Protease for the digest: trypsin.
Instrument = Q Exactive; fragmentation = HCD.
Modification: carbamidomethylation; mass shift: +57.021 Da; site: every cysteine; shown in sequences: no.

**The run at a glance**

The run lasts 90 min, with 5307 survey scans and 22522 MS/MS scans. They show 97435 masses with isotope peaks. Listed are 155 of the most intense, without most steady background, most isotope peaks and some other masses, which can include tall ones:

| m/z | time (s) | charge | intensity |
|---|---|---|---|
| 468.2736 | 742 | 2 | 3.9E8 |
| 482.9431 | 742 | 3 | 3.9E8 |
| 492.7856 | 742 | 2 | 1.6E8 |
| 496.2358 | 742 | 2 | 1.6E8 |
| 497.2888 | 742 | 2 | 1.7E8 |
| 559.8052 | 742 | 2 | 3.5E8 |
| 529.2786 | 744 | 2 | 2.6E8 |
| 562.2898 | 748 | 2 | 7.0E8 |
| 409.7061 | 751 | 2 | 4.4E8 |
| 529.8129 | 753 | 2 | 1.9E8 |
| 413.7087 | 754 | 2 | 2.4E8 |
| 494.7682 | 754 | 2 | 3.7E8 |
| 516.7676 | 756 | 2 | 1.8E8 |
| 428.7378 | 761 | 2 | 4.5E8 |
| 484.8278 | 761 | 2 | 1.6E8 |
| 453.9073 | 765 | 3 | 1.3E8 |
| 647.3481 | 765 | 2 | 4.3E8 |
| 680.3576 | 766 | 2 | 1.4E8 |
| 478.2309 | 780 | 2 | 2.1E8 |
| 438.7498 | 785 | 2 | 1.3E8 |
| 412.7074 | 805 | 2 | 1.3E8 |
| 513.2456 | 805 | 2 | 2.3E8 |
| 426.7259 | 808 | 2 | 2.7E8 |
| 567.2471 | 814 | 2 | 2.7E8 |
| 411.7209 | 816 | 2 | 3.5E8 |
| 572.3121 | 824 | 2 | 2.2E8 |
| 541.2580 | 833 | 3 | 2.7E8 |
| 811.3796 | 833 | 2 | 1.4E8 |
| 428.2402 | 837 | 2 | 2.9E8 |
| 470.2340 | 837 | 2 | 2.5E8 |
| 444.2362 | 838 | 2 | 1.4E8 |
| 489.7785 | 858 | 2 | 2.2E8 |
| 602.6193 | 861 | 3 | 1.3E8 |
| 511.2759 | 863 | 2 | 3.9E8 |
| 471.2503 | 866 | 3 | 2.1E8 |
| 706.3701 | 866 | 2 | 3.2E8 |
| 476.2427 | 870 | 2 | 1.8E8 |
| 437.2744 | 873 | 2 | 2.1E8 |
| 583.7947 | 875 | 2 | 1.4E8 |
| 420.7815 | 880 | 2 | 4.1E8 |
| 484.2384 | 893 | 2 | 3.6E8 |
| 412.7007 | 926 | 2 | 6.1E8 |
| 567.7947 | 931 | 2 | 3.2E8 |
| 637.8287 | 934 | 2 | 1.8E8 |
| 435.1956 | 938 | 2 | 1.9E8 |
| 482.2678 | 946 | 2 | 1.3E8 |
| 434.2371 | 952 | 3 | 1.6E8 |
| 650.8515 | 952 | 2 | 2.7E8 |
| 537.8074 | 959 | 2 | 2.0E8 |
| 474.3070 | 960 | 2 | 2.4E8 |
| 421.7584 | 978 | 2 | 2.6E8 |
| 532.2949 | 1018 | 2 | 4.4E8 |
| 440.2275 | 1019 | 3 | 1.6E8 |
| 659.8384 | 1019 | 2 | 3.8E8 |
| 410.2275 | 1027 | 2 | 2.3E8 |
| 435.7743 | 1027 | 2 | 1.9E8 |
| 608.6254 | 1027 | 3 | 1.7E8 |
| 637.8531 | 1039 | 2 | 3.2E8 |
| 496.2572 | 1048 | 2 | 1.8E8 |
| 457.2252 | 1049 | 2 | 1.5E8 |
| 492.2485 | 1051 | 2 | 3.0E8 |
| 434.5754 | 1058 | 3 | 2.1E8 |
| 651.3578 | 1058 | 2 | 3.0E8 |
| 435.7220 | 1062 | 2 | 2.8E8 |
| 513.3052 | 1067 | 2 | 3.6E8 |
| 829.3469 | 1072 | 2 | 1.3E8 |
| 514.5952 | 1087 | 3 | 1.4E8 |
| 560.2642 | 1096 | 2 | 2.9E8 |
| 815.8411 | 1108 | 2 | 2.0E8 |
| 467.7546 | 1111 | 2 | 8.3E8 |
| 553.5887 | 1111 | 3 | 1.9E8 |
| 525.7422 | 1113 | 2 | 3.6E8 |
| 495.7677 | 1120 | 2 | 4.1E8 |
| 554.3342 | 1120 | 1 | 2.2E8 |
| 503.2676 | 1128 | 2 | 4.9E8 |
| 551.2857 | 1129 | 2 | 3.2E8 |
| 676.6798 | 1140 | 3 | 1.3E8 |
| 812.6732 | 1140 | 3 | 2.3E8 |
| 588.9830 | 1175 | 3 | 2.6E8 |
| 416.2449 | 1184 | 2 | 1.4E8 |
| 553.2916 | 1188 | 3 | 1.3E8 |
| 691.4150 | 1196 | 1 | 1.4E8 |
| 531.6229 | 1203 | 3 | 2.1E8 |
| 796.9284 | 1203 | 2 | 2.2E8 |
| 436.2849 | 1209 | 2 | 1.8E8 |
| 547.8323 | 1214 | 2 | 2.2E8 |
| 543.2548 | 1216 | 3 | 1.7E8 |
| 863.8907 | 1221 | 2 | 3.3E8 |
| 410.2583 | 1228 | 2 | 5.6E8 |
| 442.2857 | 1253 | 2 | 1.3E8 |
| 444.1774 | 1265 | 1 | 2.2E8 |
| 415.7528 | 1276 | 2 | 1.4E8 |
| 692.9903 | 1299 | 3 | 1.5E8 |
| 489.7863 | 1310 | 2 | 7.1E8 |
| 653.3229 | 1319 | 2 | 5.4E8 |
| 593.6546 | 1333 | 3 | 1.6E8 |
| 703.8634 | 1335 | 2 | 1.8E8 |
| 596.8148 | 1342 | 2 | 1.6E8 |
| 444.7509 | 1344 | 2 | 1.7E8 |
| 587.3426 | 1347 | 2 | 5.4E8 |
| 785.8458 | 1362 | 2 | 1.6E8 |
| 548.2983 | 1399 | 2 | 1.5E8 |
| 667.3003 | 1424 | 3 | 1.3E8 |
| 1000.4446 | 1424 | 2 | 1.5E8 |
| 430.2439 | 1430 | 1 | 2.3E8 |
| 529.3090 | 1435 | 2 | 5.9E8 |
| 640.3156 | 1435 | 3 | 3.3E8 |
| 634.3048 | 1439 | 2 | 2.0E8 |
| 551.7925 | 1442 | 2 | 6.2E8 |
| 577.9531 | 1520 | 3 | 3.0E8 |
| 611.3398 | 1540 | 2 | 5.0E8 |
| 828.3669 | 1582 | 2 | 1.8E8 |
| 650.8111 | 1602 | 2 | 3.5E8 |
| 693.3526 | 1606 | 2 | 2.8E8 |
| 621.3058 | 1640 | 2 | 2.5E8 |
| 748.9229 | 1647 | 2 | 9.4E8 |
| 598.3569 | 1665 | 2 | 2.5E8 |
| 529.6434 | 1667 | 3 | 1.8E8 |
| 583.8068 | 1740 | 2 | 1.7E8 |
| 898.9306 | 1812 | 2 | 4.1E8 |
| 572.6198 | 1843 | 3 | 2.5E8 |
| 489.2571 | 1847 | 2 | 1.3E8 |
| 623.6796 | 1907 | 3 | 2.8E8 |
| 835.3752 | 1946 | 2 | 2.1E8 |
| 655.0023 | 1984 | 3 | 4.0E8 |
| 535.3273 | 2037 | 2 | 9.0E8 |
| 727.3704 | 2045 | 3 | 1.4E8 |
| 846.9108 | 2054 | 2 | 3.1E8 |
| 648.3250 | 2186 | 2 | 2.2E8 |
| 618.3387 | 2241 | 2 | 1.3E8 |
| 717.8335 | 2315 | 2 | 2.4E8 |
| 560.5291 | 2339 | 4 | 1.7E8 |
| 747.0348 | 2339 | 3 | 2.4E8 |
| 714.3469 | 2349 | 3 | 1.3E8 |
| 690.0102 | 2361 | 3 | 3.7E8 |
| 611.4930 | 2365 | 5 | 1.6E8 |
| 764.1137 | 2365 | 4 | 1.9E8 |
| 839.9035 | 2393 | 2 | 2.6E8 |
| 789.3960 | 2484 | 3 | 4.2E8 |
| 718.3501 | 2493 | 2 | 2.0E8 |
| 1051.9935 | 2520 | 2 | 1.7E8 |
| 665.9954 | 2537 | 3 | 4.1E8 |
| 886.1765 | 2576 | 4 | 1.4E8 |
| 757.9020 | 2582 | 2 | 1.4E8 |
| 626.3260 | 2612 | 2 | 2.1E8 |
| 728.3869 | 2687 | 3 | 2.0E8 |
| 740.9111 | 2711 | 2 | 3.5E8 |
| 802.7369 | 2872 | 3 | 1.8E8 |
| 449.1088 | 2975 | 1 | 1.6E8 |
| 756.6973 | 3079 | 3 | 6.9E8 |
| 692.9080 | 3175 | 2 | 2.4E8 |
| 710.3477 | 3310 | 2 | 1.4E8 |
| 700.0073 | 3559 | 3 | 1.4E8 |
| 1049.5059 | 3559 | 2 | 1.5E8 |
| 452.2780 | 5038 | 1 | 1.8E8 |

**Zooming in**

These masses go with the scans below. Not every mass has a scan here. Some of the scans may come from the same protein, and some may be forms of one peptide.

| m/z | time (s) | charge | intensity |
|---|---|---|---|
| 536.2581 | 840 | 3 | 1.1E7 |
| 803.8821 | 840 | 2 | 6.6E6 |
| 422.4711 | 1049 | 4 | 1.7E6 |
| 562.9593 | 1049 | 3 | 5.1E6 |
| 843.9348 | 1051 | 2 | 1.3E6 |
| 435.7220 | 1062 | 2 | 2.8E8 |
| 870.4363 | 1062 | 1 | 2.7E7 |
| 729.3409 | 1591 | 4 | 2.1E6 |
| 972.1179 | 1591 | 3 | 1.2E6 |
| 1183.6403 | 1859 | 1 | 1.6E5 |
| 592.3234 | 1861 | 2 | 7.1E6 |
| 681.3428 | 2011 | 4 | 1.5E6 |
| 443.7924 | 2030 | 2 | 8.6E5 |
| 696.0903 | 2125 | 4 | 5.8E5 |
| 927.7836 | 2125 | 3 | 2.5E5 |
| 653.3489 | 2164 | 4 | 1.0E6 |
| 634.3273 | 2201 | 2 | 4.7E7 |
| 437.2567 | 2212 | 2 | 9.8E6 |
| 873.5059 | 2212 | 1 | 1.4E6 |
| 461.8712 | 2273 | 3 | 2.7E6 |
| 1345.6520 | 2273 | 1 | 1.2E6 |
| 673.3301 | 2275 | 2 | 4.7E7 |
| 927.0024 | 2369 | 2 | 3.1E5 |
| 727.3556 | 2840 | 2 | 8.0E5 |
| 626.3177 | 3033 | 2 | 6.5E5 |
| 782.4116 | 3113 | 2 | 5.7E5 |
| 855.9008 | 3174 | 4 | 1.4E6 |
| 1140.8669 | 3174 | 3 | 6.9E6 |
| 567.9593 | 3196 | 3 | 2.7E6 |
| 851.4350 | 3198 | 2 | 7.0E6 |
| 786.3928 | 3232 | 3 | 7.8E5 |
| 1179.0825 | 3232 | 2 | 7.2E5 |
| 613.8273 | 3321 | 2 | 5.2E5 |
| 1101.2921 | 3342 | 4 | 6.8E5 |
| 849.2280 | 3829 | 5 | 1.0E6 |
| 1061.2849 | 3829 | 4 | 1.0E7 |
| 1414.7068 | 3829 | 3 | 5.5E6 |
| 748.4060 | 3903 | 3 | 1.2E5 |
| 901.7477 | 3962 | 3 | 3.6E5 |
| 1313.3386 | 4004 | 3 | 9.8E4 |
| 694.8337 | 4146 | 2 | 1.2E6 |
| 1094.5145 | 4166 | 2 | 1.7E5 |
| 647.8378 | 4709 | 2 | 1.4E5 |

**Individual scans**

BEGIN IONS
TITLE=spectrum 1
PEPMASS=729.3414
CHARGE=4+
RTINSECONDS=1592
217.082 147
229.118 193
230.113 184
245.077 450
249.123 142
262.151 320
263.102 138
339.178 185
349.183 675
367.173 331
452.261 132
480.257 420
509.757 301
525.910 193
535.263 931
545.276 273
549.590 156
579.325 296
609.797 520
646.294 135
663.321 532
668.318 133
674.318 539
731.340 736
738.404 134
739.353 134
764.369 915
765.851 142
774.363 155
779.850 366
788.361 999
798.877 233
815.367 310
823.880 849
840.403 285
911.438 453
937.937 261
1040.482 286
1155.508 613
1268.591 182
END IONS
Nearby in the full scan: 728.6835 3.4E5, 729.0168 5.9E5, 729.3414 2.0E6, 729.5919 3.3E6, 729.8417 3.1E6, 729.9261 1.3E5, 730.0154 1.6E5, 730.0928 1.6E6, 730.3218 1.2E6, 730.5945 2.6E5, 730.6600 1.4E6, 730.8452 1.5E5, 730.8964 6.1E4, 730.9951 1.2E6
Suggested sequence: TGAHLVSTHNAEENNALDEFTQWSSR [99%]
Fragment assignments: 788.36 [b15++] | 535.26 [y4] | 764.37 [y6] | 823.88 [b16++] | 731.34 [b14++] | 349.18 [y3] | 1155.51 [y9] | 674.32 [b13++] | 663.32 [y5] | 609.80 [b12++] | 911.44 [y7] | 245.08 [DE internal] | 480.26 [b5] | 779.85 [b15-NH3++] | 367.17 [b4] | 262.15 [y2] | 815.37 [b16-NH3++] | 509.76 [b10++] | 579.33 [b6] | 1040.48 [y8] | 545.28 [b11++] | 937.94 [b18++] | 525.91 [b15+++] | 229.12 [LD internal] | 339.18 [a4] | 230.11 [b3] | 1268.59 [y10] | 549.59 [b16+++] | 217.08 [DE-CO internal] | 249.12 [FT internal] | 646.29 [y5-NH3] | 452.26 [a5]

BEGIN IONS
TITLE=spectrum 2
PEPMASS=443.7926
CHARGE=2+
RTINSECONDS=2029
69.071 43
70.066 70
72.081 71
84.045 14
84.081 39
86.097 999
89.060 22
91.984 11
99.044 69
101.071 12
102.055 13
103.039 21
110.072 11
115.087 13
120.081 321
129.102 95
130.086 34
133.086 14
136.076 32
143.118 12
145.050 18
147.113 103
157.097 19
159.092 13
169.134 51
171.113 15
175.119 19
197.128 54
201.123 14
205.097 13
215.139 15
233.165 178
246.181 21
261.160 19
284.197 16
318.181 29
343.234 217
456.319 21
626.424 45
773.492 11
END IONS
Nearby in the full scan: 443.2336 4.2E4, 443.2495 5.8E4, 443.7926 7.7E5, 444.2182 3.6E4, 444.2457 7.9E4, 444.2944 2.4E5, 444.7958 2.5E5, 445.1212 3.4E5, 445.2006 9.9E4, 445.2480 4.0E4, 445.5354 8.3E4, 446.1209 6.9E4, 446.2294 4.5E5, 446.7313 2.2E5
Suggested sequence: IFGLLPVK [99%]
Fragment assignments: 86.10 [imm. L/I] | 120.08 [imm. F] | 343.23 [y3] | 233.17 [a2] | 147.11 [y1] | 129.10 [y1-H2O] | 72.08 [imm. V] | 70.07 [imm. P] | 197.13 [PV internal] | 169.13 [PV-CO internal] | 626.42 [y6] | 84.08 [imm. K-NH3] | 130.09 [y1-NH3] | 318.18 [b3] | 456.32 [y4] | 246.18 [y2] | 261.16 [b2] | 284.20 [GLL internal] | 171.11 [GL internal] | 205.10 [FG internal] | 143.12 [GL-CO internal] | 773.49 [y7]

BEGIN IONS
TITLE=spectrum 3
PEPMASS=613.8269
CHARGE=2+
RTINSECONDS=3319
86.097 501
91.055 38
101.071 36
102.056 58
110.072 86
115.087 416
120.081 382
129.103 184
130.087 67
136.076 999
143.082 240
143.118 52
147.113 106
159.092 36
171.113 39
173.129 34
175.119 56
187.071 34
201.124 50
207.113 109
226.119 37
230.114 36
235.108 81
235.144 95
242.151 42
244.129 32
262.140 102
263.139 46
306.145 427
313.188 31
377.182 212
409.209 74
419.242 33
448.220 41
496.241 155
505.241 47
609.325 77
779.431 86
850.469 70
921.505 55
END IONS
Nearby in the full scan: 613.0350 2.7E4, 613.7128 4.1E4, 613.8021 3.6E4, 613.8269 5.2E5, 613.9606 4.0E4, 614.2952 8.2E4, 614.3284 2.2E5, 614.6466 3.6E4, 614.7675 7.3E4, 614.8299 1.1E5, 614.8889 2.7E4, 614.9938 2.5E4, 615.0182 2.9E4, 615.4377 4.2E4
Suggested sequence: (carb)-VYAAGILSFDK [90%]
Fragment assignments: 136.08 [imm. Y] | 86.10 [imm. L/I] | 306.15 [b2] | 115.09 [a1] | 120.08 [imm. F] | 143.08 [b1] | 377.18 [b3] | 129.10 [y1-H2O] | 496.24 [y4] | 207.11 [YA-CO internal] | 147.11 [y1] | 262.14 [y2] | 779.43 [y7] | 235.11 [YA internal] | 609.33 [y5] | 409.21 [y3] | 850.47 [y8] | 130.09 [y1-NH3] | 921.51 [y9] | 143.12 [GI-CO internal] | 201.12 [LS internal] | 505.24 [b5] | 242.15 [AGI internal] | 448.22 [b4] | 171.11 [GI internal] | 173.13 [LS-CO internal] | 244.13 [y2-H2O] | 313.19 [AAGI internal]

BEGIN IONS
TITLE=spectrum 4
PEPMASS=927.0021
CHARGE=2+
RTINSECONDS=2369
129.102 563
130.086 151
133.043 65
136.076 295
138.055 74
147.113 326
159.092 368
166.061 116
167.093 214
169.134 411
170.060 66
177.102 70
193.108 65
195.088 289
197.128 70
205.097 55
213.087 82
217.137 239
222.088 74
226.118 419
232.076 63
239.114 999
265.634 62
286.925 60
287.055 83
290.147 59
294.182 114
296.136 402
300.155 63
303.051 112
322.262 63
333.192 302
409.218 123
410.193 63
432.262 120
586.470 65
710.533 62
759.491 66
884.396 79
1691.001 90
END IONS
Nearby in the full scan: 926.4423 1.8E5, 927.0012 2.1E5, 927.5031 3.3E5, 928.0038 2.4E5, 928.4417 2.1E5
Suggested sequence: THGICVSEPLTLIVWK [99%]
Fragment assignments: 239.11 [b2] | 129.10 [y1-H2O] | 296.14 [b3] | 159.09 [imm. W] | 147.11 [y1] | 333.19 [y2] | 195.09 [HG internal] | 167.09 [HG-CO internal] | 130.09 [y1-NH3] | 409.22 [b4] | 432.26 [y3] | 884.40 [b8] | 133.04 [imm. C(cam)]

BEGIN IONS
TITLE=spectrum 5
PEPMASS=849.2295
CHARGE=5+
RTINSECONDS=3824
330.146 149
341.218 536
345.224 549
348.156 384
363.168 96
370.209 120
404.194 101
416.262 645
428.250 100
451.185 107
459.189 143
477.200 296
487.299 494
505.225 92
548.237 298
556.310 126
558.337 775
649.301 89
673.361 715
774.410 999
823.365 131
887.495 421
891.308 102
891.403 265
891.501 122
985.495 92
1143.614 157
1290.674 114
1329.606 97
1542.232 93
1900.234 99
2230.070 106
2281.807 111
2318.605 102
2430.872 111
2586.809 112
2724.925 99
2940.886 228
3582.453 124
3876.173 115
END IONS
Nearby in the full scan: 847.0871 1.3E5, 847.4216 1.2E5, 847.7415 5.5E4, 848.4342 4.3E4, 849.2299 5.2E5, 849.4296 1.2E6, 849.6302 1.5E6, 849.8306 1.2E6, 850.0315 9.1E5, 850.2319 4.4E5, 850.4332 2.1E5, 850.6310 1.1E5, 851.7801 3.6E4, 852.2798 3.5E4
Suggested sequence: VQLSQSLDNLQQYAQTTSQSLAPYSEAFGAQLTDAAAAVR [90%]
Fragment assignments: 774.41 [y8] | 558.34 [y6] | 673.36 [y7] | 416.26 [y4] | 345.22 [y3] | 341.22 [b3] | 487.30 [y5] | 887.50 [y9] | 348.16 [PYS internal] | 548.24 [PYSEA internal] | 477.20 [PYSE internal] | 1143.61 [y12] | 330.15 [PYS-H2O internal] | 556.31 [b5] | 370.21 [LQQ internal] | 1290.67 [y13] | 451.19 [YSEA internal] | 404.19 [FGAQ internal] | 428.25 [b4] | 363.17 [QYA internal] | 985.50 [b9]

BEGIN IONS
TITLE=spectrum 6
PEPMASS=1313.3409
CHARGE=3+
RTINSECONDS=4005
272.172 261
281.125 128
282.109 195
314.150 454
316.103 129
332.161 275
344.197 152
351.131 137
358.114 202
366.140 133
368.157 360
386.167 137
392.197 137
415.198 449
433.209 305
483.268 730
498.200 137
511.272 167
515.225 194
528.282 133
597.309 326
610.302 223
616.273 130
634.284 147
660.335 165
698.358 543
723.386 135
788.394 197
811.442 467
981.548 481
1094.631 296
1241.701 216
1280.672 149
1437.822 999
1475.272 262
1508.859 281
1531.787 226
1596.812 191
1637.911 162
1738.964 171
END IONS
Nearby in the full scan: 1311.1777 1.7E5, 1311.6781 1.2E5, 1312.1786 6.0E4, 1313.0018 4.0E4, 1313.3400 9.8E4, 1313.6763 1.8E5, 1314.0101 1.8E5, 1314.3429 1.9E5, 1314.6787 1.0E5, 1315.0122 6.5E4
Suggested sequence: SNPSFTLNQPFFFALMDDKTQAPVFLGIITNPNPR [90%]
Fragment assignments: 1437.82 [y13] | 483.27 [y4] | 698.36 [y6] | 981.55 [y9] | 811.44 [y7] | 314.15 [PSF-H2O internal] | 368.16 [b4-H2O] | 597.31 [y5] | 433.21 [PSFT internal] | 1094.63 [y10] | 1508.86 [y14] | 332.16 [PSF internal] | 1475.27 [y26++] | 272.17 [y2] | 610.30 [PFFFA internal] | 1241.70 [y11] | 282.11 [b3-NH3] | 515.23 [b5-H2O] | 660.34 [PSFTLN internal] | 344.20 [PVF internal] | 634.28 [b6] | 386.17 [b4] | 392.20 [PFF internal] | 723.39 [PFFFAL internal] | 616.27 [b6-H2O] | 281.13 [b3-H2O]

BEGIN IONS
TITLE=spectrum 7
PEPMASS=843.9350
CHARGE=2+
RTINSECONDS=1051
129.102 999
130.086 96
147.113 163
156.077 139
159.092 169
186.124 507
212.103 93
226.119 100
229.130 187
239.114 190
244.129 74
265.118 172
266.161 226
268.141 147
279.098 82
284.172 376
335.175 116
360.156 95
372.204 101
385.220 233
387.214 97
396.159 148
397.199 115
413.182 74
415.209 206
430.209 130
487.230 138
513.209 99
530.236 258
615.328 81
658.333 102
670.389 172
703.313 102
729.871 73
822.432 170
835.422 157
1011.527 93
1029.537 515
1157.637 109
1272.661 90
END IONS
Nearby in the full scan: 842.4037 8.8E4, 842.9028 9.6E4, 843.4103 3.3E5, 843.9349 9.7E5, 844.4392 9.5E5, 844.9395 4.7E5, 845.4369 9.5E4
Suggested sequence: (carb)-GKWDKPFDATLTHK [85%]
Fragment assignments: 129.10 [y1-H2O] | 1029.54 [y9] | 284.17 [y2] | 530.24 [b4] | 385.22 [y3] | 266.16 [y2-H2O] | 415.21 [b3] | 239.11 [TH internal] | 229.13 [b2] | 670.39 [y6] | 159.09 [imm. W] | 147.11 [y1] | 835.42 [prec-NH3++] | 430.21 [KWD internal] | 397.20 [b3-H2O] | 1157.64 [y10] | 658.33 [b5] | 513.21 [b4-NH3] | 387.21 [a3] | 130.09 [y1-NH3] | 360.16 [PFD internal] | 1011.53 [y9-H2O] | 212.10 [b2-NH3] | 1272.66 [y11] | 244.13 [DK internal] | 729.87 [y12++]

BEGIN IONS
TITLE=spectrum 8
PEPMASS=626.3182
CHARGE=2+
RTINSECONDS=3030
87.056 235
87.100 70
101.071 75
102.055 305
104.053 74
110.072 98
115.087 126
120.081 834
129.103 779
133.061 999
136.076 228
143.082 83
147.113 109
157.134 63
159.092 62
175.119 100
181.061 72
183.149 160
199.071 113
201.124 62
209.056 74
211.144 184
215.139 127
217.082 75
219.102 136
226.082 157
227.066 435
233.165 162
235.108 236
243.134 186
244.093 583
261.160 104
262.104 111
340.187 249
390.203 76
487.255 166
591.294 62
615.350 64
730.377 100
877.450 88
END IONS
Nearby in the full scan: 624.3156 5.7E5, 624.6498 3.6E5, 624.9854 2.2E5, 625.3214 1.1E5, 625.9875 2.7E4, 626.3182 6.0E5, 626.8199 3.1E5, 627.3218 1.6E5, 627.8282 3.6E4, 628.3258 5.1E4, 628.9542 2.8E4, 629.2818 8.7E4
Suggested sequence: DFKPLEFLEN [90%]
Fragment assignments: 133.06 [y1] | 120.08 [imm. F] | 244.09 [y2-H2O] | 102.06 [imm. E] | 340.19 [PLE internal] | 235.11 [a2] | 87.06 [imm. N] | 487.26 [b8-NH3++] | 262.10 [y2] | 730.38 [b6] | 877.45 [b7] | 390.20 [LEF internal]

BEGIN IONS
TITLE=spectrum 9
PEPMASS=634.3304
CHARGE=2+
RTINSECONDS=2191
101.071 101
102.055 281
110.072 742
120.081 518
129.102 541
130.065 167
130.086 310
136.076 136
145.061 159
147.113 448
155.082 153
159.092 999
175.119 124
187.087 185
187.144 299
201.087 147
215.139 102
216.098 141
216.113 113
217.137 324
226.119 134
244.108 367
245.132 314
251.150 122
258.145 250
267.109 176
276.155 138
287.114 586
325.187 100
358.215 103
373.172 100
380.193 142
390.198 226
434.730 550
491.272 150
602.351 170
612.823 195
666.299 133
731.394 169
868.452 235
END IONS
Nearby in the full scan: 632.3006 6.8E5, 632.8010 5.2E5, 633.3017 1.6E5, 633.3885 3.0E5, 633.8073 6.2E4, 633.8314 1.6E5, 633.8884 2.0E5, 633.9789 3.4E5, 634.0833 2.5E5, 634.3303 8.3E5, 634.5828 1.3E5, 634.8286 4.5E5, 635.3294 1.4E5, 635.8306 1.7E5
Suggested sequence: (carb)-GWLHELVNEK [85%]
Fragment assignments: 159.09 [imm. W] | 110.07 [imm. H] | 287.11 [b2] | 434.73 [y7++] | 129.10 [y1-H2O] | 147.11 [y1] | 130.09 [y1-NH3] | 102.06 [imm. E] | 258.15 [y2-H2O] | 868.45 [y7] | 390.20 [y3] | 267.11 [HE internal] | 602.35 [y5] | 731.39 [y6] | 491.27 [y8++] | 380.19 [LHE internal] | 276.16 [y2] | 666.30 [b5] | 251.15 [LH internal] | 373.17 [y3-NH3]

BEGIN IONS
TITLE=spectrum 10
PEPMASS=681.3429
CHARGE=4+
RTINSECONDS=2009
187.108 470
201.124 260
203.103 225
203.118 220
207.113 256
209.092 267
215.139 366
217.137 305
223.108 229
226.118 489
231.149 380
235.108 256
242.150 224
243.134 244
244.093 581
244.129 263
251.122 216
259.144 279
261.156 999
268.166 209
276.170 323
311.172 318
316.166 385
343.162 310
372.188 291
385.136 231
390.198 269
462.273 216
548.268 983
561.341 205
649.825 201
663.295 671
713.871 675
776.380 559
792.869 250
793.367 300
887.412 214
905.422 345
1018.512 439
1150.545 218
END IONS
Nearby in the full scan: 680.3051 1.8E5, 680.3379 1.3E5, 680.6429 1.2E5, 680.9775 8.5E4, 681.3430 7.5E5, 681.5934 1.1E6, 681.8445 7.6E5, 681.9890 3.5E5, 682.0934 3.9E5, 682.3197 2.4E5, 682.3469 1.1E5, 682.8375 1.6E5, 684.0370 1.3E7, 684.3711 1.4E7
Suggested sequence: KFSVVDQEKIDHFMLELDGTENK [99%]
Fragment assignments: 261.16 [y2] | 548.27 [y5] | 713.87 [b12++] | 663.30 [y6] | 244.09 [DQ internal] | 776.38 [y7] | 187.11 [SV internal] | 1018.51 [y9] | 215.14 [LE-CO internal] | 905.42 [y8] | 276.17 [b2] | 343.16 [VDQ internal] | 372.19 [y3-H2O] | 259.14 [b2-NH3] | 390.20 [y3] | 244.13 [y2-NH3] | 207.11 [FS-CO internal] | 235.11 [FS internal] | 243.13 [LE internal] | 462.27 [b4] | 887.41 [y8-H2O] | 561.34 [b5]

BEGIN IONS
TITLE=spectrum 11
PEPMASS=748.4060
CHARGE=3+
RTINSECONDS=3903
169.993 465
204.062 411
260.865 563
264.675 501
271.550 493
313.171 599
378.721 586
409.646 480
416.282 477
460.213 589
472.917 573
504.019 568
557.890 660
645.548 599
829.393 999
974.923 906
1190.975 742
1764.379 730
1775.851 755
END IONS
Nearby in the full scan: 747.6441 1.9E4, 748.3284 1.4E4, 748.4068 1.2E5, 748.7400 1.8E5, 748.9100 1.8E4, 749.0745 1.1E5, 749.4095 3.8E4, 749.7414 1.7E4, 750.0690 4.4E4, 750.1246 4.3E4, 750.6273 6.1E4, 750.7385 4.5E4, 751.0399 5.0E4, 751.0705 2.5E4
Suggested sequence: unidentified

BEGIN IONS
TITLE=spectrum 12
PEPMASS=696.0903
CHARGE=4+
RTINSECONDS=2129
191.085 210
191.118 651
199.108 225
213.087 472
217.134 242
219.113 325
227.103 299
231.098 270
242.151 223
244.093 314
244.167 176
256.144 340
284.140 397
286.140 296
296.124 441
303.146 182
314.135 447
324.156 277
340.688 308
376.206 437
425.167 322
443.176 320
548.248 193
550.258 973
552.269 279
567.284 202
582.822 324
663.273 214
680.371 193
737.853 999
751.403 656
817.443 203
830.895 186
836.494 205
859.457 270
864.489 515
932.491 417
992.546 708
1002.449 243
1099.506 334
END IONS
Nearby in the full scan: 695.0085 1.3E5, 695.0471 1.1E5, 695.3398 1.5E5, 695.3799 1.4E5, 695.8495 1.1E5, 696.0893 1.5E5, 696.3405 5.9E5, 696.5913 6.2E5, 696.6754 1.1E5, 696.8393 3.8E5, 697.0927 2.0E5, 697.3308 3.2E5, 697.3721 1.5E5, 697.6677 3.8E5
Suggested sequence: RHCILAIQPDTEFTPPELDASSFH [90%]
Fragment assignments: 550.26 [y10++] | 992.55 [b8] | 751.40 [b6] | 864.49 [b7] | 314.14 [PDT internal] | 296.12 [PDT-H2O internal] | 376.21 [b6++] | 1099.51 [y10] | 443.18 [PDTE internal] | 340.69 [b5++] | 552.27 [PPELD internal] | 324.16 [PPE internal] | 1002.45 [y9] | 663.27 [y6] | 836.49 [a7] | 567.28 [b4] | 680.37 [b5] | 548.25 [y5] | 303.15 [y2]

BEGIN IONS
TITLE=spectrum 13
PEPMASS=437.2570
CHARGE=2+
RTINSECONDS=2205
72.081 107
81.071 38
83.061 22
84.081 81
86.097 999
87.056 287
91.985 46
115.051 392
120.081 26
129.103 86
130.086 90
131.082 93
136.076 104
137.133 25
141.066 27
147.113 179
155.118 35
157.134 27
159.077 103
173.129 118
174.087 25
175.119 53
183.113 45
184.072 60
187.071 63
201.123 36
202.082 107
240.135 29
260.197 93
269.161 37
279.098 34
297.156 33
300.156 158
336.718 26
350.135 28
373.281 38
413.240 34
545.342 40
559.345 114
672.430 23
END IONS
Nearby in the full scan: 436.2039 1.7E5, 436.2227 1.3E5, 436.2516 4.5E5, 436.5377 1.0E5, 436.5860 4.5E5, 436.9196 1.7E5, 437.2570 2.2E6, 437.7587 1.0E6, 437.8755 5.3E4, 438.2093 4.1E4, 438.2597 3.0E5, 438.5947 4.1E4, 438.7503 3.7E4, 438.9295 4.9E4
Suggested sequence: (carb)-ASLGELIK [85%]
Fragment assignments: 86.10 [imm. L/I] | 115.05 [b1] | 87.06 [a1] | 147.11 [y1] | 300.16 [LGE internal] | 173.13 [SL-CO internal] | 559.35 [y5] | 202.08 [b2] | 159.08 [GE-CO internal] | 260.20 [y2] | 130.09 [y1-NH3] | 129.10 [y1-H2O] | 84.08 [imm. K-NH3] | 187.07 [GE internal] | 184.07 [b2-H2O] | 183.11 [SL-H2O internal] | 373.28 [y3] | 201.12 [SL internal] | 413.24 [LGEL internal] | 297.16 [b3-H2O] | 336.72 [y6++] | 174.09 [a2] | 672.43 [y6]

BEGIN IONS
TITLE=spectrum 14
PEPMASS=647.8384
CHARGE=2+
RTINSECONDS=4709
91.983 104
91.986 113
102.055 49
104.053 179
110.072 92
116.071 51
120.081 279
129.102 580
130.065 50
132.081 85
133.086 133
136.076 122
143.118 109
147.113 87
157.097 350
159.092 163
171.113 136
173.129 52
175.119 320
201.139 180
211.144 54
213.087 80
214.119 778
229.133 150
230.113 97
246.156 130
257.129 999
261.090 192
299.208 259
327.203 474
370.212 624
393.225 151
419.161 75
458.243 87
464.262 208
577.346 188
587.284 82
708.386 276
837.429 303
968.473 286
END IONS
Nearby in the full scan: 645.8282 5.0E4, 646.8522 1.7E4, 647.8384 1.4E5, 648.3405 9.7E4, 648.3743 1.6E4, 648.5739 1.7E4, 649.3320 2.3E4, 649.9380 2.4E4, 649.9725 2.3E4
Suggested sequence: (carb)-LGLMEMIAFAR [90%]
Fragment assignments: 214.12 [b2] | 129.10 [a1] | 327.20 [b3] | 157.10 [b1] | 175.12 [y1] | 837.43 [y7] | 968.47 [y8] | 120.08 [imm. F] | 708.39 [y6] | 299.21 [a3] | 464.26 [y4] | 261.09 [ME internal] | 577.35 [y5] | 104.05 [imm. M] | 393.23 [y3] | 171.11 [GL internal] | 246.16 [y2] | 143.12 [GL-CO internal] | 458.24 [b4] | 587.28 [b5] | 102.06 [imm. E]

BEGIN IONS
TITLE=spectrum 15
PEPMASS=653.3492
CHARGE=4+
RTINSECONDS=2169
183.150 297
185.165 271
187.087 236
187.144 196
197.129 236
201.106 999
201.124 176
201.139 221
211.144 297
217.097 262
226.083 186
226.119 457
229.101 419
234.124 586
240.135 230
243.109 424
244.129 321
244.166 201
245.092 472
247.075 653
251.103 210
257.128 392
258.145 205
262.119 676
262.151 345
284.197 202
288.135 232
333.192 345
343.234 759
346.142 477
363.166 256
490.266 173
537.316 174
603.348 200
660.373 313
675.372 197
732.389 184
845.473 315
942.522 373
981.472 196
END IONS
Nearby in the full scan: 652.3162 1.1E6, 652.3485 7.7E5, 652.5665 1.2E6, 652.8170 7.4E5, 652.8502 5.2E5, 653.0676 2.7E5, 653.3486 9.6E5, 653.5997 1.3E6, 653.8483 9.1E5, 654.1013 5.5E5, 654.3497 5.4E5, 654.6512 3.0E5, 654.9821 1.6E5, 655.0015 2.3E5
Suggested sequence: GLVDKFPLFSAVNQICFHGHPVK [60%]
Fragment assignments: 343.23 [y3] | 660.37 [b6] | 981.47 [y8] | 537.32 [y5]

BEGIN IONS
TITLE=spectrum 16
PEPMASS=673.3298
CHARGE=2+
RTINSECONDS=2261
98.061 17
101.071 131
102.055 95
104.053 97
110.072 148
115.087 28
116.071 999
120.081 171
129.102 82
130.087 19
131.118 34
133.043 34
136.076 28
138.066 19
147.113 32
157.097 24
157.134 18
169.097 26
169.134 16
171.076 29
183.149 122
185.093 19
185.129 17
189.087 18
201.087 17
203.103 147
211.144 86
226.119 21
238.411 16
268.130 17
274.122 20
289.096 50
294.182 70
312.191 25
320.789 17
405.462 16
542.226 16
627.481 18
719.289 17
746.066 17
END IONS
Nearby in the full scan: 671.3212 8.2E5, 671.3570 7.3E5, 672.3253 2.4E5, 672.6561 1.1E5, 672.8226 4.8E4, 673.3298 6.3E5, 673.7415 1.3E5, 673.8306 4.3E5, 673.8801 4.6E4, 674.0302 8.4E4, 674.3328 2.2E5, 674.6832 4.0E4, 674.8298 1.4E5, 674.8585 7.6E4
Suggested sequence: ICQMDAIPITSP [90%]
Fragment assignments: 116.07 [y1] | 203.10 [y2] | 101.07 [imm. Q] | 183.15 [IP-CO internal] | 104.05 [imm. M] | 211.14 [IP internal] | 294.18 [PIT-H2O internal] | 289.10 [CQ internal] | 133.04 [imm. C(cam)] | 171.08 [TS-H2O internal] | 312.19 [PIT internal] | 274.12 [b2] | 185.09 [y2-H2O] | 157.13 [AI-CO internal] | 189.09 [TS internal] | 98.06 [y1-H2O] | 719.29 [b6] | 185.13 [AI internal]

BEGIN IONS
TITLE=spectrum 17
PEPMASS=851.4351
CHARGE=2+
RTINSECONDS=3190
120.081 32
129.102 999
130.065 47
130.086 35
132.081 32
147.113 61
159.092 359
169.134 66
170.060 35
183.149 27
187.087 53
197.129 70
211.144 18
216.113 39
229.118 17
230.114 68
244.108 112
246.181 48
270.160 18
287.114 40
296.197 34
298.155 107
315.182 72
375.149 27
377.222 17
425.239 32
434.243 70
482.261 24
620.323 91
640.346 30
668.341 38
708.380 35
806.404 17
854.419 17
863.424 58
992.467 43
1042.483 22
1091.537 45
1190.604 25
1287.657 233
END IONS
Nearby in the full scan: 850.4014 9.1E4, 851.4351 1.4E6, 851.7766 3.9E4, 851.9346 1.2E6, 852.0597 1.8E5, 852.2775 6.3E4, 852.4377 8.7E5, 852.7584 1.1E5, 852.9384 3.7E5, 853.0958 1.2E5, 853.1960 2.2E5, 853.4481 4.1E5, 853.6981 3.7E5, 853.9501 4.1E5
Suggested sequence: (carb)-GWKPVVEGWWGMVK [90%]
Fragment assignments: 129.10 [y1-H2O] | 159.09 [imm. W] | 1287.66 [y11] | 620.32 [y5] | 434.24 [y4] | 147.11 [y1] | 863.42 [y7] | 246.18 [y2] | 1091.54 [y9] | 992.47 [y8] | 287.11 [b2] | 668.34 [PVVEGW internal] | 708.38 [y12++] | 130.09 [y1-NH3] | 296.20 [PVV internal] | 425.24 [PVVE internal] | 375.15 [WGM internal] | 1190.60 [y10] | 482.26 [PVVEG internal] | 377.22 [y3] | 806.40 [y6]

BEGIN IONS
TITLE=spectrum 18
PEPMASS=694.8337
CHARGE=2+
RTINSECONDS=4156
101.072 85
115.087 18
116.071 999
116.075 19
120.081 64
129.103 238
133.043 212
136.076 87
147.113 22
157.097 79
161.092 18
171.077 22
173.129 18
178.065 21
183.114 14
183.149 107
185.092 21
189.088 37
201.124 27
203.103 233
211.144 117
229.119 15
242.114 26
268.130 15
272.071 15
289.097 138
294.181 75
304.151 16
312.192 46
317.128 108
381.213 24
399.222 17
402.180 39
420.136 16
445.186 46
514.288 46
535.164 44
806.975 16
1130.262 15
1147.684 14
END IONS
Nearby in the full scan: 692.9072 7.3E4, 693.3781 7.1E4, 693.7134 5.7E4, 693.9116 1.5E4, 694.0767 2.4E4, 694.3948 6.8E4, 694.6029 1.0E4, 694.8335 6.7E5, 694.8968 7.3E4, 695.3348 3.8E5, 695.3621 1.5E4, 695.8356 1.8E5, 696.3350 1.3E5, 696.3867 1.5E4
Against scan 16, this peptide measures about 43.01 Da heavier. Recurring here: that scan's y1 and y2. Moved by the same mass: that scan's b2 to 317.13.
Suggested sequence: (carb)-ICQMDAIPITSP [90%]
Fragment assignments: 116.07 [y1] | 129.10 [a1] | 203.10 [y2] | 133.04 [imm. C(cam)] | 289.10 [CQ internal] | 211.14 [IP internal] | 317.13 [b2] | 183.15 [IP-CO internal] | 101.07 [imm. Q] | 157.10 [b1] | 294.18 [PIT-H2O internal] | 514.29 [y5] | 445.19 [b3] | 312.19 [PIT internal] | 535.16 [CQMD internal] | 189.09 [TS internal] | 171.08 [TS-H2O internal] | 185.09 [y2-H2O] | 161.09 [TS-CO internal] | 399.22 [y4-H2O] | 304.15 [y3] | 420.14 [CQM internal]

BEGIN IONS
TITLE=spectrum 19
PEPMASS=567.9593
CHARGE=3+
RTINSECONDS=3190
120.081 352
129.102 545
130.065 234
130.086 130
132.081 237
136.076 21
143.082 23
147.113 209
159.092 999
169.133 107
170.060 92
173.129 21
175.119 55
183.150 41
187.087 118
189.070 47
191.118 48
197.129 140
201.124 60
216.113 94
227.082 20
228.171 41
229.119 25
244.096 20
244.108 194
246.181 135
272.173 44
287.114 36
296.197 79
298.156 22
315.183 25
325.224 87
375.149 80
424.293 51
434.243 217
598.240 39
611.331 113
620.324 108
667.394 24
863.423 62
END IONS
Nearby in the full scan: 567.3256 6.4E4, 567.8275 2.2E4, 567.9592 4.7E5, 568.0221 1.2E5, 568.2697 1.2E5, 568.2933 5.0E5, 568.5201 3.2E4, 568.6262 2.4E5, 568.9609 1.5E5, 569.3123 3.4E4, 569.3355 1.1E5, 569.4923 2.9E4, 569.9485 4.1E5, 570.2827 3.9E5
The same neutral mass as scan 17, in a different charge state and at about the same time. The peaks in common include that scan's b2, y1, y2, y4, y5 and y7.
Suggested sequence: (carb)-GWKPVVEGWWGMVK [90%]
Fragment assignments: 159.09 [imm. W] | 129.10 [y1-H2O] | 434.24 [y4] | 147.11 [y1] | 244.11 [GW internal] | 197.13 [PV internal] | 246.18 [y2] | 130.09 [y1-NH3] | 611.33 [b5] | 620.32 [y5] | 169.13 [PV-CO internal] | 216.11 [GW-CO internal] | 325.22 [KPV internal] | 375.15 [WGM internal] | 296.20 [PVV internal] | 863.42 [y7] | 201.12 [VE-CO internal] | 424.29 [KPVV internal] | 189.07 [GM internal] | 228.17 [y2-H2O] | 287.11 [b2] | 229.12 [VE internal] | 315.18 [WK internal]

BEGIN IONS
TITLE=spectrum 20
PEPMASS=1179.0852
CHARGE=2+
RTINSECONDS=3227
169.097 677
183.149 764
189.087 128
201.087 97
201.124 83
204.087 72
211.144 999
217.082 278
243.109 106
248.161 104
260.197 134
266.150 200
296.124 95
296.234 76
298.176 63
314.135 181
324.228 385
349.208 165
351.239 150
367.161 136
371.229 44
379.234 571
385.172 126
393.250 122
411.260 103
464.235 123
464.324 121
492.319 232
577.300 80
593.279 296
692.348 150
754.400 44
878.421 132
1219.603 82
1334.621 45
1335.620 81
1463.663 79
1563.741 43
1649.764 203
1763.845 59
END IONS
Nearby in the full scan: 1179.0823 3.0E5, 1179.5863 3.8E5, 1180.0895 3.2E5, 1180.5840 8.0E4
Suggested sequence: SEPAPLISVEDVNQWVEDTTK [99%]
Fragment assignments: 379.23 [PAPL internal] | 324.23 [PLI internal] | 593.28 [y5] | 217.08 [b2] | 492.32 [PAPLI internal] | 1649.76 [y14] | 266.15 [PAP internal] | 314.14 [b3] | 349.21 [y3] | 692.35 [y6] | 367.16 [b4-H2O] | 878.42 [y7] | 189.09 [a2] | 385.17 [b4] | 464.24 [y4] | 248.16 [y2] | 411.26 [PLIS internal] | 296.12 [b3-H2O] | 1219.60 [y10] | 577.30 [b6-H2O] | 1463.66 [y12] | 1334.62 [y11]

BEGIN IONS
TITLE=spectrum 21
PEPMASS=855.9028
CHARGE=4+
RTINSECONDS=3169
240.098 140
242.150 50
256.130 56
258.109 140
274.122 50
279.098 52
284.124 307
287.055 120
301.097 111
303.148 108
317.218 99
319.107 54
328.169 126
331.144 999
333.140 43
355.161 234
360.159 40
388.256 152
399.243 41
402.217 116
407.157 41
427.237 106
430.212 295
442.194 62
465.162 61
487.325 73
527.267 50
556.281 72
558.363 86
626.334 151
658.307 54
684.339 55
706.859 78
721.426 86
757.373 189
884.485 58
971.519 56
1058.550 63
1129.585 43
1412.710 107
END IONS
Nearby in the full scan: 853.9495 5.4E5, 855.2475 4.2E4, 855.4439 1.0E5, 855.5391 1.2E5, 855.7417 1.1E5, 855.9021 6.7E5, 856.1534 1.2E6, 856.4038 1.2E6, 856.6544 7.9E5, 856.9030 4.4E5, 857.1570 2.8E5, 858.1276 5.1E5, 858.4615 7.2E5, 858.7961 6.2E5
Suggested sequence: CGLVPVMVEQYDADLCSAPGEASSYYAVAVAK [90%]
Fragment assignments: 331.14 [b3] | 284.12 [PGE internal] | 430.21 [b4] | 355.16 [APGE internal] | 757.37 [b7] | 388.26 [y4] | 626.33 [b6] | 258.11 [EQ internal] | 240.10 [EQ-H2O internal] | 328.17 [PVM internal] | 402.22 [a4] | 301.10 [CSA-H2O internal] | 303.15 [a3] | 1412.71 [y14] | 427.24 [VPVM internal] | 317.22 [y3] | 558.36 [y6] | 721.43 [y7] | 706.86 [y14++] | 487.33 [y5] | 556.28 [PVMVE internal] | 1058.55 [y10] | 442.19 [PGEAS internal] | 465.16 [YDAD internal] | 884.49 [y8] | 971.52 [y9] | 256.13 [SAP internal] | 684.34 [PVMVEQ internal] | 319.11 [CSA internal] | 279.10 [YD internal] | 242.15 [AVA internal] | 274.12 [LC internal] | 527.27 [b5] | 1129.59 [y11] | 407.16 [QYD internal] | 360.16 [MVE internal]

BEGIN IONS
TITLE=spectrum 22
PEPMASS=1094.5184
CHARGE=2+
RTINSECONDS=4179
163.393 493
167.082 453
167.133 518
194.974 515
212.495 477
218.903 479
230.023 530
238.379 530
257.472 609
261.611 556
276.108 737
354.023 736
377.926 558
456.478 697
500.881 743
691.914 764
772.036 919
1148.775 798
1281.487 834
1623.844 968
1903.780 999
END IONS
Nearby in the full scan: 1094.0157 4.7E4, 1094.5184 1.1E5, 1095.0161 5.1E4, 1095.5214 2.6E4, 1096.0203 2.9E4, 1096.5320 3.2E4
Suggested sequence: MCICQRQGSSFAMSKAAVR [60%]
Fragment assignments: 1623.84 [y15]

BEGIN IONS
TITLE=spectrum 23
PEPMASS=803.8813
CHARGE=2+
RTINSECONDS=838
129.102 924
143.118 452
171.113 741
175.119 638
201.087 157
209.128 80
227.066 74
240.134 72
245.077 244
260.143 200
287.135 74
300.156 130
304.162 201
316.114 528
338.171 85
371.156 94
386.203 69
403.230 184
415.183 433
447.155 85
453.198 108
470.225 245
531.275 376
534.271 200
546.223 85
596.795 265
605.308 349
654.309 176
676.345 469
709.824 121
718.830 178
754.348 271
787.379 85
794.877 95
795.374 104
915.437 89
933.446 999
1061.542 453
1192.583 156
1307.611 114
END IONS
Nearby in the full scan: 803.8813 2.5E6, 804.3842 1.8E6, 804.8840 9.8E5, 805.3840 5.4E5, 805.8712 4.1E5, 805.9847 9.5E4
Suggested sequence: VAEDMKEQAAMVER [99%]
Fragment assignments: 933.45 [y8] | 171.11 [b2] | 175.12 [y1] | 316.11 [AED internal] | 676.35 [y6] | 1061.54 [y9] | 143.12 [a2] | 415.18 [b4] | 531.28 [y9++] | 605.31 [y5] | 754.35 [y13++] | 596.80 [y10++] | 245.08 [ED internal] | 304.16 [y2] | 260.14 [MK internal] | 534.27 [y4] | 403.23 [y3] | 718.83 [y12++] | 654.31 [y11++] | 201.09 [AE internal] | 1192.58 [y10] | 300.16 [b3] | 709.82 [y12-H2O++] | 1307.61 [y11] | 795.37 [prec-NH3++] | 794.88 [prec-H2O++] | 915.44 [y8-H2O] | 546.22 [b5] | 787.38 [y7-NH3] | 447.16 [AEDM internal] | 227.07 [ED-H2O internal] | 287.14 [y2-NH3] | 386.20 [y3-NH3]

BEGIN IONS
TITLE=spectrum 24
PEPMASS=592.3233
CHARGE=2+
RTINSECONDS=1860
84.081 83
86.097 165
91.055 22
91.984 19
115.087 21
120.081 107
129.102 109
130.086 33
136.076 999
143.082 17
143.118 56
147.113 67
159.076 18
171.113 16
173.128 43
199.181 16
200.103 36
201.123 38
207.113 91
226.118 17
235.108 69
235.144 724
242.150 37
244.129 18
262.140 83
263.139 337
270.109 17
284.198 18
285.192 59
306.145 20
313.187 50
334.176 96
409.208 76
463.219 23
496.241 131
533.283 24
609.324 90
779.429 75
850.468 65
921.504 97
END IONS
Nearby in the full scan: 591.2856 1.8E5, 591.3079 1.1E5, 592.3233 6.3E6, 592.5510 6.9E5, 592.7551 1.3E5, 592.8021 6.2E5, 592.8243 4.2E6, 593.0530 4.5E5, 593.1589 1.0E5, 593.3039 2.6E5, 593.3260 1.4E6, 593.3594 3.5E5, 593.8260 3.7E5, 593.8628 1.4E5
Compared with scan 3, the neutral mass is about 43.01 Da lighter. The peaks in common include scan 3's y1, y2, y3, y4, y5, y7, y8 and y9. Shifted by that mass: that scan's b2 to 263.14, b3 to 334.18.
Suggested sequence: VYAAGILSFDK [99%]
Fragment assignments: 136.08 [imm. Y] | 235.14 [a2] | 263.14 [b2] | 86.10 [imm. L/I] | 496.24 [y4] | 129.10 [y1-H2O] | 120.08 [imm. F] | 921.50 [y9] | 334.18 [b3] | 207.11 [YA-CO internal] | 609.32 [y5] | 84.08 [imm. K-NH3] | 262.14 [y2] | 409.21 [y3] | 779.43 [y7] | 235.11 [YA internal] | 147.11 [y1] | 850.47 [y8] | 143.12 [GI-CO internal] | 313.19 [AAGI internal] | 173.13 [LS-CO internal] | 201.12 [LS internal] | 242.15 [AGI internal] | 200.10 [AAG internal] | 130.09 [y1-NH3] | 463.22 [LSFD internal] | 115.09 [AA-CO internal] | 306.15 [YAA internal] | 284.20 [GIL internal] | 244.13 [y2-H2O] | 143.08 [AA internal] | 171.11 [GI internal]

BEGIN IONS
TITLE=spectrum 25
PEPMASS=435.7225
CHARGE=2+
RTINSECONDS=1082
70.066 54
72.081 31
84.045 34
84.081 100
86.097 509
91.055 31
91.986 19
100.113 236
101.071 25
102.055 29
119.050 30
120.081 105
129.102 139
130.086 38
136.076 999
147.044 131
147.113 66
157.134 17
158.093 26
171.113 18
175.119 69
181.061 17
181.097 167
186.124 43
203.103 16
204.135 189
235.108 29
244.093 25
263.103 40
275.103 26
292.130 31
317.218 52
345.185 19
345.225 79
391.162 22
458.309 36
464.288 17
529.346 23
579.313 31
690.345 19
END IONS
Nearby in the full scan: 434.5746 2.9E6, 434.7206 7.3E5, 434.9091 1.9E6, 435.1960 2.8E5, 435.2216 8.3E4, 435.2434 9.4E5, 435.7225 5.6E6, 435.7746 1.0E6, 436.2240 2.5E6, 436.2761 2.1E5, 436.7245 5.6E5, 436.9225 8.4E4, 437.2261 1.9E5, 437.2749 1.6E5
Suggested sequence: YQDFLGK [99%]
Fragment assignments: 136.08 [imm. Y] | 86.10 [imm. L/I] | 204.14 [y2] | 129.10 [y1-H2O] | 120.08 [imm. F] | 84.08 [imm. K-NH3] | 147.11 [y1] | 317.22 [y3] | 186.12 [y2-H2O] | 263.10 [DF internal] | 130.09 [y1-NH3] | 84.05 [imm. Q-NH3] | 292.13 [b2] | 579.31 [y5] | 235.11 [DF-CO internal] | 275.10 [b2-NH3] | 101.07 [imm. Q] | 244.09 [QD internal] | 391.16 [QDF internal] | 345.19 [y6-H2O++] | 690.35 [y6-NH3] | 171.11 [LG internal] | 464.29 [y4]

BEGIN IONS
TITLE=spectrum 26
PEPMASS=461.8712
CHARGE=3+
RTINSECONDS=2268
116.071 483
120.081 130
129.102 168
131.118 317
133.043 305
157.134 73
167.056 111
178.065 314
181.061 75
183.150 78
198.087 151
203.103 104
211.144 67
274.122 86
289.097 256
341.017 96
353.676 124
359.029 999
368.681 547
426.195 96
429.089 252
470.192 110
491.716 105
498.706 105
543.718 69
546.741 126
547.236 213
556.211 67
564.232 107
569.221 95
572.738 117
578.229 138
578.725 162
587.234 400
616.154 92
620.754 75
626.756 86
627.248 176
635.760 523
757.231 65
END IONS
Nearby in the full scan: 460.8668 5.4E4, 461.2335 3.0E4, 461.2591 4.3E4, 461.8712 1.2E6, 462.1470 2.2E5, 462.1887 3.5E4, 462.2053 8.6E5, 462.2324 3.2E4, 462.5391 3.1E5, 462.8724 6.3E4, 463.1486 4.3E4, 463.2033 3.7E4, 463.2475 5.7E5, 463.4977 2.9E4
Suggested sequence: ICQMDAIPITSP with a calcium ion in place of two protons (+37.947 Da); the site is not settled [40%]
Fragment assignments: 116.07 [y1] | 133.04 [imm. C(cam)] | 203.10 [y2] | 274.12 [b2] | 757.23 [b6]

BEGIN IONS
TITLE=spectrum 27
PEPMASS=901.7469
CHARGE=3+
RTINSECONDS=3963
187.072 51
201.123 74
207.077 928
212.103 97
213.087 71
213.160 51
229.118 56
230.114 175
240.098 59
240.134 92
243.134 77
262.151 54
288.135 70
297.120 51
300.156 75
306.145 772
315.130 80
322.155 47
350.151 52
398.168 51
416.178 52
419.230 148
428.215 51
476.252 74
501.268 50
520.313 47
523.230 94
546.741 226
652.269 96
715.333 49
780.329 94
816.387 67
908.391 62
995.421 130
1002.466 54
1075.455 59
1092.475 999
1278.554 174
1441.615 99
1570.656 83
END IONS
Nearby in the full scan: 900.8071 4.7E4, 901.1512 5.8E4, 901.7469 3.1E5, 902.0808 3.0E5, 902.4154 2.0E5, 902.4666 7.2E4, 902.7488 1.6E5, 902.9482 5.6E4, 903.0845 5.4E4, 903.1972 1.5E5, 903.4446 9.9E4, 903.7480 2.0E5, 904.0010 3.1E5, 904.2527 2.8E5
Suggested sequence: (carb)-YVLGEQTWIEYWPSQQECTSR [90%]
Fragment assignments: 1092.48 [y9] | 207.08 [b1] | 306.15 [b2] | 546.74 [y9++] | 230.11 [QT internal] | 1278.55 [y10] | 419.23 [b3] | 995.42 [y8] | 1441.62 [y11] | 212.10 [QT-H2O internal] | 652.27 [y5] | 523.23 [y4] | 780.33 [y6] | 1570.66 [y12] | 315.13 [GEQ internal] | 243.13 [IE internal] | 300.16 [LGE internal] | 476.25 [b4] | 288.14 [b2-H2O] | 816.39 [b7-H2O] | 908.39 [y7] | 1075.46 [y9-NH3] | 262.15 [y2] | 1002.47 [b8-H2O] | 416.18 [GEQT internal] | 350.15 [YW internal] | 428.22 [LGEQ internal] | 213.16 [VL internal] | 187.07 [GE internal] | 297.12 [GEQ-H2O internal] | 322.16 [YW-CO internal]

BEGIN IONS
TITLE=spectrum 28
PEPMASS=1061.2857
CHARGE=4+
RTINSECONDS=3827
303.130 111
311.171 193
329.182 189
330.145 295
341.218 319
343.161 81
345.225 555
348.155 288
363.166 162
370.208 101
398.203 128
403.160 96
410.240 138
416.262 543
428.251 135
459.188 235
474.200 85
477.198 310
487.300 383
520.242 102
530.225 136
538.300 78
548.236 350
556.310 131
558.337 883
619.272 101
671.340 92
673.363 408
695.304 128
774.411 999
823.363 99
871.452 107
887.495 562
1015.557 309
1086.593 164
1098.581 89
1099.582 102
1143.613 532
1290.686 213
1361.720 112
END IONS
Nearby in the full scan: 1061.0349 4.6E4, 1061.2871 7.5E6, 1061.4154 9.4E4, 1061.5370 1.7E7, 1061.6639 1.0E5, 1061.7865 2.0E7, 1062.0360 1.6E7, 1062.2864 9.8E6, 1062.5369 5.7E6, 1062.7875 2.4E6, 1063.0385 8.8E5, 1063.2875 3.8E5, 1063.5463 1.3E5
Same neutral mass as scan 5, at another charge and at about the same time. Shared peaks include that scan's y4, y5, y6, y7, y8, y9, y12 and y13.
Suggested sequence: VQLSQSLDNLQQYAQTTSQSLAPYSEAFGAQLTDAAAAVR [90%]
Fragment assignments: 774.41 [y8] | 558.34 [y6] | 887.50 [y9] | 345.23 [y3] | 416.26 [y4] | 1143.61 [y12] | 673.36 [y7] | 487.30 [y5] | 548.24 [PYSEA internal] | 341.22 [b3] | 477.20 [PYSE internal] | 1015.56 [y10] | 330.15 [PYS-H2O internal] | 348.16 [PYS internal] | 1290.69 [y13] | 311.17 [QLS-H2O internal] | 329.18 [QLS internal] | 1086.59 [y11] | 363.17 [QYA internal] | 410.24 [b4-H2O] | 428.25 [b4] | 556.31 [b5] | 695.30 [PYSEAF internal] | 1361.72 [y14] | 303.13 [SQS internal] | 871.45 [b8] | 1099.58 [b10 M+1] | 370.21 [LQQ internal] | 1098.58 [b10] | 343.16 [LDN internal] | 538.30 [b5-H2O]

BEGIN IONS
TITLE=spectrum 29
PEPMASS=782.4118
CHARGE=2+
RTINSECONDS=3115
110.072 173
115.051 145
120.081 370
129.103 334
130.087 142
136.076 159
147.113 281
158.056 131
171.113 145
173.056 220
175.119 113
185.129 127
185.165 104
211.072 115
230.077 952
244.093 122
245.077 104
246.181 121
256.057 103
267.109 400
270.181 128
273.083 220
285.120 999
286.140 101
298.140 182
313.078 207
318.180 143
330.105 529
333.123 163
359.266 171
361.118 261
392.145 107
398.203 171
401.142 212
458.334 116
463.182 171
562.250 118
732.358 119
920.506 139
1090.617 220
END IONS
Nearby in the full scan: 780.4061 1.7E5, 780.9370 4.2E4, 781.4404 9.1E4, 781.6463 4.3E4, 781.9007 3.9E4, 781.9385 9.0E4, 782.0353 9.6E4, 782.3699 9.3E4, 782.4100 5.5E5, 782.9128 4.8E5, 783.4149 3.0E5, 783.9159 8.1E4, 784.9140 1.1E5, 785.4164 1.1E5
Suggested sequence: GDGMIGIDEFAVLVK [99%]
Fragment assignments: 230.08 [b3] | 120.08 [imm. F] | 129.10 [y1-H2O] | 147.11 [y1] | 361.12 [b4] | 173.06 [b2] | 1090.62 [y10] | 359.27 [y3] | 463.18 [DEFA internal] | 333.12 [a4] | 318.18 [FAV internal] | 130.09 [y1-NH3] | 920.51 [y8] | 246.18 [y2] | 458.33 [y4] | 392.15 [DEF internal] | 286.14 [GID internal]

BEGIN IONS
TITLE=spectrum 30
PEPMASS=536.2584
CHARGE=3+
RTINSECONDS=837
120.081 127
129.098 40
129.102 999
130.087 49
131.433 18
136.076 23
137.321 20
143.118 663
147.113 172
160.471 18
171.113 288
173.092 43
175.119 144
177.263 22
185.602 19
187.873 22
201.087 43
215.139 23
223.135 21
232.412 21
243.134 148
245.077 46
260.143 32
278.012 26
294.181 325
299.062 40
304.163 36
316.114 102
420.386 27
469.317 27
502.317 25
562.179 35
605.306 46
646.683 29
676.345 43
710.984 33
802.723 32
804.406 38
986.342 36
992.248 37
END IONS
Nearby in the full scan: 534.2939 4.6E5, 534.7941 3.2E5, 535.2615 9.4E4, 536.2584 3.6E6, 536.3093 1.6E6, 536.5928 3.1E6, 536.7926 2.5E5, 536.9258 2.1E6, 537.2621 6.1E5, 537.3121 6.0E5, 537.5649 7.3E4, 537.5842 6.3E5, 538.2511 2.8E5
The same neutral mass as scan 23, at another charge and at about the same time. The peaks in common include that scan's b2, y1, y2, y5 and y6.
Suggested sequence: VAEDMKEQAAMVER [90%]
Fragment assignments: 143.12 [a2] | 171.11 [b2] | 175.12 [y1] | 316.11 [AED internal] | 605.31 [y5] | 676.35 [y6] | 804.41 [y7] | 304.16 [y2]

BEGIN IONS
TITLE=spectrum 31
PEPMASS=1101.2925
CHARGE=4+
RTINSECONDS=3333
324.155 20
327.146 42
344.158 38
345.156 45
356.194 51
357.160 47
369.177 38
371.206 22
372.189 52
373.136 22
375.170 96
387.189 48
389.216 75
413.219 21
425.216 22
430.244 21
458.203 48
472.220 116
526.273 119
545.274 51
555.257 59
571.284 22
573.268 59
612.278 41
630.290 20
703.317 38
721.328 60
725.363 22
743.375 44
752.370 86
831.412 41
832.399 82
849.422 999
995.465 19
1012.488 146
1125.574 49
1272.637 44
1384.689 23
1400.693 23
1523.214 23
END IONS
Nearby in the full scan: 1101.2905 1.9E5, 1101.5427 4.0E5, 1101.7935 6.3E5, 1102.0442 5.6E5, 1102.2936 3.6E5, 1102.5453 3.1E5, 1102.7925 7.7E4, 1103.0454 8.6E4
Suggested sequence: DGIWTGLITCLKPCTVDEQLMNTQNIQFLYPPEHQNK [90%]
Fragment assignments: 849.42 [y7] | 1012.49 [y8] | 526.27 [y4] | 472.22 [b4] | 375.17 [ITC internal] | 752.37 [y6] | 832.40 [y7-NH3] | 389.22 [y3] | 555.26 [b5-H2O] | 573.27 [b5] | 372.19 [y3-NH3] | 545.27 [a5] | 356.19 [QNI internal] | 1125.57 [y9] | 458.20 [NTQN internal] | 357.16 [ITC-H2O internal] | 345.16 [WTG internal] | 1272.64 [y10] | 743.38 [b7] | 327.15 [WTG-H2O internal] | 612.28 [b6-H2O] | 831.41 [y7-H2O] | 344.16 [NTQ internal] | 703.32 [PPEHQN internal] | 1400.69 [y11] | 425.22 [y7++] | 373.14 [DEQ internal] | 371.21 [y3-H2O] | 725.36 [b7-H2O] | 324.16 [PPE internal] | 630.29 [b6] | 995.47 [y8-NH3]

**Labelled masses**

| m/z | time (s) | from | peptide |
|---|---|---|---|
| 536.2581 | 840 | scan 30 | VAEDMKEQAAMVER |
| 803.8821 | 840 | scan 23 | VAEDMKEQAAMVER |
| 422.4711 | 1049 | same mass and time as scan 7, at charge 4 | (carb)-GKWDKPFDATLTHK |
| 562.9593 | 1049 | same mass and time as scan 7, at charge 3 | (carb)-GKWDKPFDATLTHK |
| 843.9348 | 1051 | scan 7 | (carb)-GKWDKPFDATLTHK |
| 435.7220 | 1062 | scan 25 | YQDFLGK |
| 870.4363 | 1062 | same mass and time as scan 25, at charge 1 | YQDFLGK |
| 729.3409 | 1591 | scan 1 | TGAHLVSTHNAEENNALDEFTQWSSR |
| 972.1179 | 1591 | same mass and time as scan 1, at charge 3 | TGAHLVSTHNAEENNALDEFTQWSSR |
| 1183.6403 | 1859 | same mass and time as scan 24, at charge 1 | VYAAGILSFDK |
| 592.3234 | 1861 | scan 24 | VYAAGILSFDK |
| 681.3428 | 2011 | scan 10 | KFSVVDQEKIDHFMLELDGTENK |
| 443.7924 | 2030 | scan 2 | IFGLLPVK |
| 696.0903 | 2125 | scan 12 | RHCILAIQPDTEFTPPELDASSFH |
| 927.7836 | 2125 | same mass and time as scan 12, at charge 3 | RHCILAIQPDTEFTPPELDASSFH |
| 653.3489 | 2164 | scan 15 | GLVDKFPLFSAVNQICFHGHPVK (uncertain) |
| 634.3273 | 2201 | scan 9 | (carb)-GWLHELVNEK |
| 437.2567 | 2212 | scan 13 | (carb)-ASLGELIK |
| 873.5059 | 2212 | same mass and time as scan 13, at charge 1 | (carb)-ASLGELIK |
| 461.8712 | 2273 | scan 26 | ICQMDAIPITSP plus a calcium ion in place of two protons (+37.947 Da), site not determined (only a guess) |
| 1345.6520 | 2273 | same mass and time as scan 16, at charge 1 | ICQMDAIPITSP |
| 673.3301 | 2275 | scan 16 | ICQMDAIPITSP |
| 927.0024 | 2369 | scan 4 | THGICVSEPLTLIVWK |
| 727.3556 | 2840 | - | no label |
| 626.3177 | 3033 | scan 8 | DFKPLEFLEN |
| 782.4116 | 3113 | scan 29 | GDGMIGIDEFAVLVK |
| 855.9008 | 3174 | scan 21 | CGLVPVMVEQYDADLCSAPGEASSYYAVAVAK |
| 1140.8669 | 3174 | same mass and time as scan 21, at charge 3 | CGLVPVMVEQYDADLCSAPGEASSYYAVAVAK |
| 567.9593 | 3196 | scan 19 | (carb)-GWKPVVEGWWGMVK |
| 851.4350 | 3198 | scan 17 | (carb)-GWKPVVEGWWGMVK |
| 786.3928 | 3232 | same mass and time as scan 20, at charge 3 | SEPAPLISVEDVNQWVEDTTK |
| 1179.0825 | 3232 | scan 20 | SEPAPLISVEDVNQWVEDTTK |
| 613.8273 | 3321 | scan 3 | (carb)-VYAAGILSFDK |
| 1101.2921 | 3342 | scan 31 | DGIWTGLITCLKPCTVDEQLMNTQNIQFLYPPEHQNK |
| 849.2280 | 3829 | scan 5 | VQLSQSLDNLQQYAQTTSQSLAPYSEAFGAQLTDAAAAVR |
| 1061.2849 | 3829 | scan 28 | VQLSQSLDNLQQYAQTTSQSLAPYSEAFGAQLTDAAAAVR |
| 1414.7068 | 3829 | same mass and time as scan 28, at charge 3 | VQLSQSLDNLQQYAQTTSQSLAPYSEAFGAQLTDAAAAVR |
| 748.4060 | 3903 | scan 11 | no label |
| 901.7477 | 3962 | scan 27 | (carb)-YVLGEQTWIEYWPSQQECTSR |
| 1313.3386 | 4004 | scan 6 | SNPSFTLNQPFFFALMDDKTQAPVFLGIITNPNPR |
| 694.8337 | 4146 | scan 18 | (carb)-ICQMDAIPITSP |
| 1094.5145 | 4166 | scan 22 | MCICQRQGSSFAMSKAAVR (uncertain) |
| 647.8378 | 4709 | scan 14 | (carb)-LGLMEMIAFAR |